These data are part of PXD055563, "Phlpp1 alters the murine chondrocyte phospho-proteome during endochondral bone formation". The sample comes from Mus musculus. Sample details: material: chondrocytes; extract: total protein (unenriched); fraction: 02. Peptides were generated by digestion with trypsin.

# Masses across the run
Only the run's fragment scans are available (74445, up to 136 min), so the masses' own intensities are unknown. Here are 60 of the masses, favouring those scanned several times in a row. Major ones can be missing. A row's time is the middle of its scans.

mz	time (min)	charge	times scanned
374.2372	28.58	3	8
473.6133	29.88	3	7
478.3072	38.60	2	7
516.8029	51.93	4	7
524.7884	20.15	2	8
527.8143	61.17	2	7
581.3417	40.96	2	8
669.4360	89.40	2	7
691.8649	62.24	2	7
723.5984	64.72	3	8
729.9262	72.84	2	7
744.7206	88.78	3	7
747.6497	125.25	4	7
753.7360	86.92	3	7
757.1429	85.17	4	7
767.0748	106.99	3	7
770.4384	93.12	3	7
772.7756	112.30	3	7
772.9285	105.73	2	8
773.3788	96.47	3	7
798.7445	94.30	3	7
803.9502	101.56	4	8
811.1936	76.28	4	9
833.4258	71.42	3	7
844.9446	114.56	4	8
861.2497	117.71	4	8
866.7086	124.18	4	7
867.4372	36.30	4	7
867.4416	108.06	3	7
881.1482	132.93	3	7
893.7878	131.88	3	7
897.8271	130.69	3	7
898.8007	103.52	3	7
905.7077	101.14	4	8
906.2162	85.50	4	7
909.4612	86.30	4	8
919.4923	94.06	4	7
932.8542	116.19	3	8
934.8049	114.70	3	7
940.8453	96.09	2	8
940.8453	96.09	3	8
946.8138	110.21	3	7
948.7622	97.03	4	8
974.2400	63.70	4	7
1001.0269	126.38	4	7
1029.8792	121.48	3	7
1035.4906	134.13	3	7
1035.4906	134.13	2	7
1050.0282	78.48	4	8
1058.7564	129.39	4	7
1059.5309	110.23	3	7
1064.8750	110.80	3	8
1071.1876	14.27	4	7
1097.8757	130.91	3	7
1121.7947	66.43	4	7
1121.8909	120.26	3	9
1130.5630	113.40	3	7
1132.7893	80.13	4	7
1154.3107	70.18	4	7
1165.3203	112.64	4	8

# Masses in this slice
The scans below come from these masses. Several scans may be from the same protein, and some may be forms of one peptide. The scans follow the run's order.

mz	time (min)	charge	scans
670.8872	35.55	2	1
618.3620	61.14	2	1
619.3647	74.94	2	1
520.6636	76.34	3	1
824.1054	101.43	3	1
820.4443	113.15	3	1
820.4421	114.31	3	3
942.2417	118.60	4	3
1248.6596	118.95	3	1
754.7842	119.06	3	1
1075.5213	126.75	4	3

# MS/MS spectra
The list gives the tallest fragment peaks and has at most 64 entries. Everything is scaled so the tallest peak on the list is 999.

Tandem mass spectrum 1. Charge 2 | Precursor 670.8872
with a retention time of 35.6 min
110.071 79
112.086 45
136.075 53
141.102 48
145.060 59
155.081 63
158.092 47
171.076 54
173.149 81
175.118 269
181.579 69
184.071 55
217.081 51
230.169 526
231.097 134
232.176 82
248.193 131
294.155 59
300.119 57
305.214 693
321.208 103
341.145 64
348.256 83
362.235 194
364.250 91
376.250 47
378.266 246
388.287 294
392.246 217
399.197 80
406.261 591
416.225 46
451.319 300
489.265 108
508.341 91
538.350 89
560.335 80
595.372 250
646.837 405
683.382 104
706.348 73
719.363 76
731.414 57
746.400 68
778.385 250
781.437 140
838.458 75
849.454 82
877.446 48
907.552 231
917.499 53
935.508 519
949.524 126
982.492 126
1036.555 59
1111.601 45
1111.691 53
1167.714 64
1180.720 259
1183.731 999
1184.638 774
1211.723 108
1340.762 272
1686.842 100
Candidate sequences:
1. [TMTpro]-SPASGEGK[TMTpro]: 90%
Source protein: Lariat debranching enzyme (Dbr1, Q923B1)
What each peak is:
tag ion: 305.21
a1: 364.25
b1: 392.25
y1: 451.32
y2: 508.34
b3: 560.34
y5: 781.44
y7: 949.52
p: 1340.76

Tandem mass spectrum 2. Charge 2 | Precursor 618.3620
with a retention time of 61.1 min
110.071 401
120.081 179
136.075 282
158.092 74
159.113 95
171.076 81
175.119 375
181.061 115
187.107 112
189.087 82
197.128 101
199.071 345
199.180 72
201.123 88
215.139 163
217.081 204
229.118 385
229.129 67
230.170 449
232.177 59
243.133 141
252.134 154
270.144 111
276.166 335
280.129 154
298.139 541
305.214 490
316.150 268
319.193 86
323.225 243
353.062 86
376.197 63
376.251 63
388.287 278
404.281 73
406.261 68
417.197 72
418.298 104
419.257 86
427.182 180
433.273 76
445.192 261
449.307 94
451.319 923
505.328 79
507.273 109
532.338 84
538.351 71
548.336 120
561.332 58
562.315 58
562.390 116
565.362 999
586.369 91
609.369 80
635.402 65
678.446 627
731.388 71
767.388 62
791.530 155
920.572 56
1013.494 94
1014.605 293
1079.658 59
Candidate sequences:
1. ESVEIINK[TMTpro]: 99%
Source protein: Ornithine aminotransferase, mitochondrial (Oat, P29758)
What each peak is:
internal SV-CO: 159.11
internal SV: 187.11
a2: 189.09
b2-H2O: 199.07
internal VE-CO: 201.12
internal EI-CO: 215.14
b2: 217.08
internal VE: 229.12
internal EI: 243.13
b3-H2O: 298.14
tag ion: 305.21
b3: 316.15
a4: 417.20
b4-H2O: 427.18
b4: 445.19
y1: 451.32
y2-NH3: 548.34
y2: 565.36
y3: 678.45
b7-H2O: 767.39
y4: 791.53
y5: 920.57

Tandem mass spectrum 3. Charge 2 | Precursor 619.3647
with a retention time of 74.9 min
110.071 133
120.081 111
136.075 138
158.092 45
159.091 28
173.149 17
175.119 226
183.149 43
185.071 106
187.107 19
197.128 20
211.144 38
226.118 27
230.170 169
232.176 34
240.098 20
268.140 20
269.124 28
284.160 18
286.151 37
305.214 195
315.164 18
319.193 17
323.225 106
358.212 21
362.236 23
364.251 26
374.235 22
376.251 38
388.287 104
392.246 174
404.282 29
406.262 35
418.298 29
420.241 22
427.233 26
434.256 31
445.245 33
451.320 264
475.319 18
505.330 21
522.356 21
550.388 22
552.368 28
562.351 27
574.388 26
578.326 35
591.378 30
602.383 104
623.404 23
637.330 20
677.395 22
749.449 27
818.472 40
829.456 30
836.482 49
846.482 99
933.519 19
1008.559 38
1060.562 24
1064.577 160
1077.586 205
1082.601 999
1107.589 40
Candidate sequences:
1. [TMTpro]-SPLFSVQR: 98%
Source protein: General transcription factor 3C polypeptide 2 (Gtf3c2, Q8BL74)
What each peak is:
Imm-F: 120.08
y1-NH3: 158.09
y1: 175.12
y2-NH3: 286.15
tag ion: 305.21
internal SVQ: 315.16
internal PLF: 358.21
a1: 364.25
b1: 392.25
internal PLFS: 445.25
a3: 574.39
b3: 602.38
b4: 749.45
b5-H2O: 818.47
y7-NH3: 829.46
b5: 836.48
y7: 846.48

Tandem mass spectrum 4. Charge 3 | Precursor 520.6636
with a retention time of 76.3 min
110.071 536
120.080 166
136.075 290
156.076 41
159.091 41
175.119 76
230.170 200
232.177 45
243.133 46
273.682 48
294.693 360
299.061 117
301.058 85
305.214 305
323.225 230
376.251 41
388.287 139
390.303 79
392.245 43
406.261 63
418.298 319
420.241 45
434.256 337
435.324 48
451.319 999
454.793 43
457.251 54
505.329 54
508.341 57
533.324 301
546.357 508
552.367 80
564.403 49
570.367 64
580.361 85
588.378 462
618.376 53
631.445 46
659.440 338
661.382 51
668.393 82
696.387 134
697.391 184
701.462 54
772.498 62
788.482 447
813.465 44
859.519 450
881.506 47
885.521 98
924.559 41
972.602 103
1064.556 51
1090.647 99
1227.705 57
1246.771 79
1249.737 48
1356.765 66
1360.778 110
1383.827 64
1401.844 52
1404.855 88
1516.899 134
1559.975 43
Candidate sequences:
1. [TMTpro]-LQLEAIHK[TMTpro]: 99%
Source protein: General transcription factor 3C polypeptide 2 (Gtf3c2, Q8BL74)
What each peak is:
Imm-H: 110.07
internal LE: 243.13
y2++: 294.69
tag ion: 305.21
a1: 390.30
b1: 418.30
y1: 451.32
b2: 546.36
y2-H2O: 570.37
y2: 588.38
a3: 631.45
b3: 659.44
y3: 701.46
y4: 772.50
b4: 788.48
b5: 859.52
b6: 972.60
p: 1559.98

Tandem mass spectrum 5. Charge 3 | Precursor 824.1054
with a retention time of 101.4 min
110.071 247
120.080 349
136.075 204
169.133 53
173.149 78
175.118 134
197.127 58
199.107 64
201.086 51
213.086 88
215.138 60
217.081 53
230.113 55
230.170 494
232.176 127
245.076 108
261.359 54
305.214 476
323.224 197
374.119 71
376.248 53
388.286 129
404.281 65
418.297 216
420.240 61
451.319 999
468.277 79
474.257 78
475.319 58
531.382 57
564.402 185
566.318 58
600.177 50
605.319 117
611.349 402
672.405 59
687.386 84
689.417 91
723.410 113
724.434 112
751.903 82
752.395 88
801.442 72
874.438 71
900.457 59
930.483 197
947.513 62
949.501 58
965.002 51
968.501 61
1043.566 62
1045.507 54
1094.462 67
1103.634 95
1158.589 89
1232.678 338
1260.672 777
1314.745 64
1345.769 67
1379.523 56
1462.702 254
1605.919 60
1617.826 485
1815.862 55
Candidate sequences:
1. [TMTpro]-LRDEELAELEDELC[Carbamidomethyl]K[TMTpro]: 99%
Source protein: Tumor necrosis factor receptor type 1-associated DEATH domain protein (Tradd, Q3U0V2)
What each peak is:
internal AE: 201.09
internal DE-CO: 217.08
internal DE: 245.08
tag ion: 305.21
internal DEE: 374.12
b1: 418.30
y1: 451.32
b5++: 474.26
b7++: 566.32
y2: 611.35
b3-NH3: 672.41
b9++: 687.39
y3: 724.43
b10++: 751.90
b4-NH3: 801.44
b13++: 930.48
b5: 947.51
y5: 968.50
b6-NH3: 1043.57
a8: 1232.68
b8: 1260.67
b11: 1617.83

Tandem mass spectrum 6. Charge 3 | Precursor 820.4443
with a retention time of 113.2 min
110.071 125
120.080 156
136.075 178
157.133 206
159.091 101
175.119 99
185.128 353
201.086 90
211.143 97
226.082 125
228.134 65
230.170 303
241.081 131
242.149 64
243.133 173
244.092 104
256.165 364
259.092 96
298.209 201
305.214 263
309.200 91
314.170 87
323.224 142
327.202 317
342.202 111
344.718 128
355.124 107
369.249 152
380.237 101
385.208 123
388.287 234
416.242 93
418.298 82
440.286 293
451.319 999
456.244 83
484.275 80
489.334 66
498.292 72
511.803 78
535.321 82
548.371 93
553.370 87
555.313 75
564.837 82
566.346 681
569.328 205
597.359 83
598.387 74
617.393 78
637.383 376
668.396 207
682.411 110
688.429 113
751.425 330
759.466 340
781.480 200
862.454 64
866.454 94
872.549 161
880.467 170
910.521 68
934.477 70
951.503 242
Candidate sequences:
1. IAIAALEVLEEENLAENADK[TMTpro]: 99%
Source protein: Ornithine aminotransferase, mitochondrial (Oat, P29758)
What each peak is:
a2: 157.13
b2: 185.13
internal AE: 201.09
internal EN-H2O: 226.08
internal NL: 228.13
internal EE-H2O: 241.08
internal LE: 243.13
internal EN: 244.09
internal AIA: 256.17
internal EE: 259.09
b3: 298.21
tag ion: 305.21
internal ALE: 314.17
internal AIAA: 327.20
internal LEV: 342.20
b4: 369.25
internal AALE: 385.21
b5: 440.29
y1: 451.32
b6: 553.37
y2: 566.35
y3: 637.38
b7: 682.41
y4: 751.43
b8: 781.48
y5-H2O: 862.45
y5: 880.47
y6-NH3: 934.48
y6: 951.50

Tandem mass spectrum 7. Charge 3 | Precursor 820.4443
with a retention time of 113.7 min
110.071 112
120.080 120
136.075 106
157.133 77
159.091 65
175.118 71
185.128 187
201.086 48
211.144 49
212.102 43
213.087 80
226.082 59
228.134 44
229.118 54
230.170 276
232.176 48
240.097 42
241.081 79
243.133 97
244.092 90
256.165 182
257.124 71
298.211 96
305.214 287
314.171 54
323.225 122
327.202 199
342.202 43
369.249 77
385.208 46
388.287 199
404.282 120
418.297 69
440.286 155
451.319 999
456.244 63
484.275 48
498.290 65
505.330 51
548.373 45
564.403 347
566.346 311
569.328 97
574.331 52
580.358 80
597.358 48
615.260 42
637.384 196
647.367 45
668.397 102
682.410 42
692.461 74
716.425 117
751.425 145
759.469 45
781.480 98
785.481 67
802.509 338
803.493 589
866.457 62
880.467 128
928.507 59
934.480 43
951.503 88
Same precursor as scan 6. Shared peaks include that scan's b7, b8, y1, y2, y3, y4, y5 and y6.
Candidate sequences:
1. IAIAALEVLEEENLAENADK[TMTpro]: 99%
Source protein: Ornithine aminotransferase, mitochondrial (Oat, P29758)
What each peak is:
a2: 157.13
b2: 185.13
internal AIA: 256.17
b3: 298.21
tag ion: 305.21
internal ALE: 314.17
internal AIAA: 327.20
internal LEV: 342.20
b4: 369.25
internal AALE: 385.21
b5: 440.29
y1: 451.32
y2: 566.35
y3: 637.38
b7: 682.41
y4: 751.43
b8: 781.48
y5: 880.47
y6-NH3: 934.48
y6: 951.50

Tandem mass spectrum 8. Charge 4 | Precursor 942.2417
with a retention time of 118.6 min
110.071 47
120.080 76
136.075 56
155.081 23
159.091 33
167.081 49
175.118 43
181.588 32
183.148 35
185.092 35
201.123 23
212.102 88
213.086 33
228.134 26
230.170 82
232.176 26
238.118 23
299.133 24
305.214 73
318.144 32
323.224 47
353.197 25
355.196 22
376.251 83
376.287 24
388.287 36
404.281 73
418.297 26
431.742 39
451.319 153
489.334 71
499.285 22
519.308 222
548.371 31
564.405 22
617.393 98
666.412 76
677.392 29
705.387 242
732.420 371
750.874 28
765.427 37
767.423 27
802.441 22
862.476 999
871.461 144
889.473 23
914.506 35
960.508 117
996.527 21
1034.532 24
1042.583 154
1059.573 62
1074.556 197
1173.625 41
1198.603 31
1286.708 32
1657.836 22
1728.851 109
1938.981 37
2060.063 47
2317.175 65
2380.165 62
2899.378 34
Candidate sequences:
1. [TMTpro]-ALQDPNVAAFM[Oxidation]VEPIQGEAGVIVPDPGYLTGVR, carrying a sodium ion in place of a proton (+21.982 Da) at an undetermined site: 35%
Source protein: Ornithine aminotransferase, mitochondrial (Oat, P29758), if the peptide is right
What each peak is:
Imm-F: 120.08
Imm-Y: 136.08
internal PG: 155.08
y1: 175.12
internal DP-CO: 185.09
internal PN: 212.10
internal DP: 213.09
internal AGV: 228.13
tag ion: 305.21
internal PGY: 318.14
b1: 376.25
y8++: 431.74
b2: 489.33
b3: 617.39
b4: 732.42
y7: 765.43
y8: 862.48
b7: 1042.58
y10: 1074.56
y11: 1173.63
y12: 1286.71
y20: 2060.06
b20-CH4SO: 2317.18

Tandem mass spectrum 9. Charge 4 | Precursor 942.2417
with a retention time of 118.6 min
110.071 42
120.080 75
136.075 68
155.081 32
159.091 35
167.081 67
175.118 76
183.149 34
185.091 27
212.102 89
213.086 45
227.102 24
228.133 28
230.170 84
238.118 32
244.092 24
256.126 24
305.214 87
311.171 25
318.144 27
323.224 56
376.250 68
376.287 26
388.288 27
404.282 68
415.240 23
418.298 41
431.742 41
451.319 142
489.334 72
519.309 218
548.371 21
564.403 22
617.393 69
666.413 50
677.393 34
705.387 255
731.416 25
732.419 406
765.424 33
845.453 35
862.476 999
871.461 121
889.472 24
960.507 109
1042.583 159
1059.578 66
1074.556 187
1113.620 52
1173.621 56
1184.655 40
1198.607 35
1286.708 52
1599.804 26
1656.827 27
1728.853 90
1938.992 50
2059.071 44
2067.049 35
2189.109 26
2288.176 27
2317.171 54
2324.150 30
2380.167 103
Candidate sequences:
1. [TMTpro]-ALQDPNVAAFM[Oxidation]VEPIQGEAGVIVPDPGYLTGVR, carrying a sodium ion in place of a proton (+21.982 Da) at an undetermined site: 90%
Source protein: Ornithine aminotransferase, mitochondrial (Oat, P29758)
What each peak is:
Imm-F: 120.08
Imm-Y: 136.08
internal PG: 155.08
y1: 175.12
internal DP-CO: 185.09
internal PN: 212.10
internal DP: 213.09
internal AGV: 228.13
internal QD: 244.09
tag ion: 305.21
internal PNV: 311.17
internal PGY: 318.14
b1: 376.25
y8++: 431.74
b2: 489.33
b3: 617.39
b4: 732.42
y7: 765.42
y8-NH3: 845.45
y8: 862.48
b7: 1042.58
y10: 1074.56
b8: 1113.62
y11: 1173.62
b9: 1184.66
y12: 1286.71
b13: 1728.85
b15: 1938.99
b16: 2067.05
y21: 2189.11
y22: 2288.18
b20-CH4SO: 2317.17
b19: 2324.15

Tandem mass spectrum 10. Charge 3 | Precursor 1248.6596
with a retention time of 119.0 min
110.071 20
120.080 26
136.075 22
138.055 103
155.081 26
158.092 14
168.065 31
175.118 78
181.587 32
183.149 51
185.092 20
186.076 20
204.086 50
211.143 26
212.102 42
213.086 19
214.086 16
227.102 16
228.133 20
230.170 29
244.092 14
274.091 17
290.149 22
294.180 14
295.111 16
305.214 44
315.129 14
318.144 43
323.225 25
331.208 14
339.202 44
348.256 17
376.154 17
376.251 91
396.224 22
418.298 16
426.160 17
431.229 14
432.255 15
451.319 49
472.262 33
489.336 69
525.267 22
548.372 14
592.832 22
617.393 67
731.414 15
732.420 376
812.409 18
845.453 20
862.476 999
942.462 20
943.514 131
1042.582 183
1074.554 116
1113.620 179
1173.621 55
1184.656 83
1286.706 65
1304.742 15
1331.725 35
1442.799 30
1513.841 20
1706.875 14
Against scan 9, this peptide measures about 21.98 Da lighter. Recurring here: scan 9's b7, b8, b9, y1, y8, y10, y11 and y12. Moved by the same mass: that scan's b13 to 1706.88.
Candidate sequences:
1. [TMTpro]-ALQDPNVAAFM[Oxidation]VEPIQGEAGVIVPDPGYLTGVR: 99%
Source protein: Ornithine aminotransferase, mitochondrial (Oat, P29758)
What each peak is:
Imm-F: 120.08
Imm-Y: 136.08
internal PG: 155.08
y1-NH3: 158.09
y1: 175.12
internal PI-CO: 183.15
internal DP-CO: 185.09
internal PI: 211.14
internal PN: 212.10
internal DP: 213.09
internal EP: 227.10
internal AGV: 228.13
internal QD: 244.09
internal AAF: 290.15
internal FM[Oxidation]: 295.11
tag ion: 305.21
internal QGE: 315.13
internal PGY: 318.14
y3: 331.21
internal PIQ: 339.20
a1: 348.26
internal M[Oxidation]VE: 376.15
b1: 376.25
internal PIQG: 396.22
internal PGYL: 431.23
y4: 432.26
b2: 489.34
internal PIQGE: 525.27
b3: 617.39
b4: 732.42
y8-NH3: 845.45
y8: 862.48
b6: 943.51
b7: 1042.58
y10: 1074.55
b8: 1113.62
y11: 1173.62
b9: 1184.66
y12: 1286.71
b10: 1331.73
y14: 1442.80
y15: 1513.84
b13: 1706.88

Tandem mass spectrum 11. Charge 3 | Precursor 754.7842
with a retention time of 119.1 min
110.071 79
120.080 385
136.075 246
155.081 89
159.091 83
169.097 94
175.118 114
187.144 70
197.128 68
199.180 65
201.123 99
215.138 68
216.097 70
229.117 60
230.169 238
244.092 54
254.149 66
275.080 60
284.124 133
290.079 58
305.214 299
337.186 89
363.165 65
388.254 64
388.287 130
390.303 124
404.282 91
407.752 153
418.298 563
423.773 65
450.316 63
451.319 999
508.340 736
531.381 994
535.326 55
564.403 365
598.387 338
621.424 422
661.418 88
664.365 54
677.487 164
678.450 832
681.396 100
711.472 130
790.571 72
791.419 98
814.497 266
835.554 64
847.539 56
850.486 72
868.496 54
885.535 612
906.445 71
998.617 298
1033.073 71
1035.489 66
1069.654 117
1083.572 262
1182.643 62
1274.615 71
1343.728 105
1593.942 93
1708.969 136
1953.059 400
Candidate sequences:
1. [TMTpro]-LLPADALANC[Carbamidomethyl]ELLLK[TMTpro]: 99%
Source protein: TBC1 domain family member 4 (Tbc1d4, Q8BYJ6)
What each peak is:
internal PAD: 284.12
tag ion: 305.21
a1: 390.30
b1: 418.30
y1: 451.32
b2: 531.38
y2: 564.40
y3: 677.49
y4: 790.57
b5: 814.50
b6: 885.54
b7: 998.62
b8: 1069.65
b10: 1343.73
Likely interfering peptide: [TMTpro]-IIFPAAEDK[TMTpro]DQDLITIIGK[TMTpro]/4 at m/z 753.95, with y2 508.34, y3 621.42, b3 678.45, y5 835.55, b9 1593.94, b10 1708.97

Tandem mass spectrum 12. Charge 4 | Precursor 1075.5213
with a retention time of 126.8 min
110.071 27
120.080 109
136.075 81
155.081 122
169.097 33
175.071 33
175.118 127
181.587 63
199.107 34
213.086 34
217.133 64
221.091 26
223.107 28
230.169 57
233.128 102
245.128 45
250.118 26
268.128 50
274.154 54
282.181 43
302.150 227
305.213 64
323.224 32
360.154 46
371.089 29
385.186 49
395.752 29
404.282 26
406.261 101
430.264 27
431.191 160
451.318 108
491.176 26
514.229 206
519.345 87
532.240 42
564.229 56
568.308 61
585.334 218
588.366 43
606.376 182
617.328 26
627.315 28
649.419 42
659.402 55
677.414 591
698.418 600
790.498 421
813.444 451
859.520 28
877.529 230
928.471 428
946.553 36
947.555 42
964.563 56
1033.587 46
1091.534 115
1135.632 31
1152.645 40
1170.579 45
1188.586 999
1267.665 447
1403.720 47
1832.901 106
Candidate sequences:
1. [TMTpro]-TLSAISSSTDPTSYDGFGPFMPGFETIPYN[Deamidated]DLPALER: 90%
Source protein: Ornithine aminotransferase, mitochondrial (Oat, P29758)
What each peak is:
Imm-F: 120.08
Imm-Y: 136.08
internal GP: 155.08
internal PA: 169.10
internal SS: 175.07
y1: 175.12
internal PT: 199.11
internal DP: 213.09
internal PF-CO: 217.13
internal PF: 245.13
internal LPA: 282.18
internal FGP: 302.15
tag ion: 305.21
b1: 406.26
internal PGFE: 431.19
internal PYN[Deamidated]D: 491.18
b2: 519.35
internal PGFET: 532.24
internal PTSYD: 564.23
y5-NH3: 568.31
y5: 585.33
b3-H2O: 588.37
b3: 606.38
a4: 649.42
b4-H2O: 659.40
b4: 677.41
y6: 698.42
b5: 790.50
y7: 813.44
b6-H2O: 859.52
b6: 877.53
y8: 928.47
b7-H2O: 946.55
b7-H2O M+1: 947.56
b7: 964.56
b8-H2O: 1033.59
y9: 1091.53
b9: 1152.65
y10-H2O: 1170.58
y10: 1188.59
b10: 1267.67
y16: 1832.90

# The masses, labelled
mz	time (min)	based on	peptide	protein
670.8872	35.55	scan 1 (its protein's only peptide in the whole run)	[TMTpro]-SPASGEGK[TMTpro]	Dbr1 (rests on one peptide)
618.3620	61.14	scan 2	ESVEIINK[TMTpro]	Oat
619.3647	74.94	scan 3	[TMTpro]-SPLFSVQR	Gtf3c2
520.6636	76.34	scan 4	[TMTpro]-LQLEAIHK[TMTpro]	Gtf3c2
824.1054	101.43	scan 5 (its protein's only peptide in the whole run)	[TMTpro]-LRDEELAELEDELC[Carbamidomethyl]K[TMTpro]	Tradd (rests on one peptide)
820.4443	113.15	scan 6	IAIAALEVLEEENLAENADK[TMTpro]	Oat
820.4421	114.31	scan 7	IAIAALEVLEEENLAENADK[TMTpro]	Oat
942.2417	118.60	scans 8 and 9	[TMTpro]-ALQDPNVAAFM[Oxidation]VEPIQGEAGVIVPDPGYLTGVR with a sodium ion in place of a proton (+21.982 Da); the site is not settled	Oat
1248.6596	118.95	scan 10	[TMTpro]-ALQDPNVAAFM[Oxidation]VEPIQGEAGVIVPDPGYLTGVR	Oat
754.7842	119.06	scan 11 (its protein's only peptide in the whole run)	[TMTpro]-LLPADALANC[Carbamidomethyl]ELLLK[TMTpro]	Tbc1d4 (rests on one peptide)
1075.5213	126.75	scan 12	[TMTpro]-TLSAISSSTDPTSYDGFGPFMPGFETIPYN[Deamidated]DLPALER	Oat

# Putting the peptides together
- Scans 2, 6, 7, 9, 10 and 12: 4 peptides of Ornithine aminotransferase, mitochondrial (Oat, P29758). These scans cover residues 181-250, 332-351 and 427-434 of its 439 residues. Scan 8 may belong here too.
- Scans 3 and 4: 2 peptides of General transcription factor 3C polypeptide 2 (Gtf3c2, Q8BL74). These scans cover residues 351-358 and 828-835 of its 907 residues.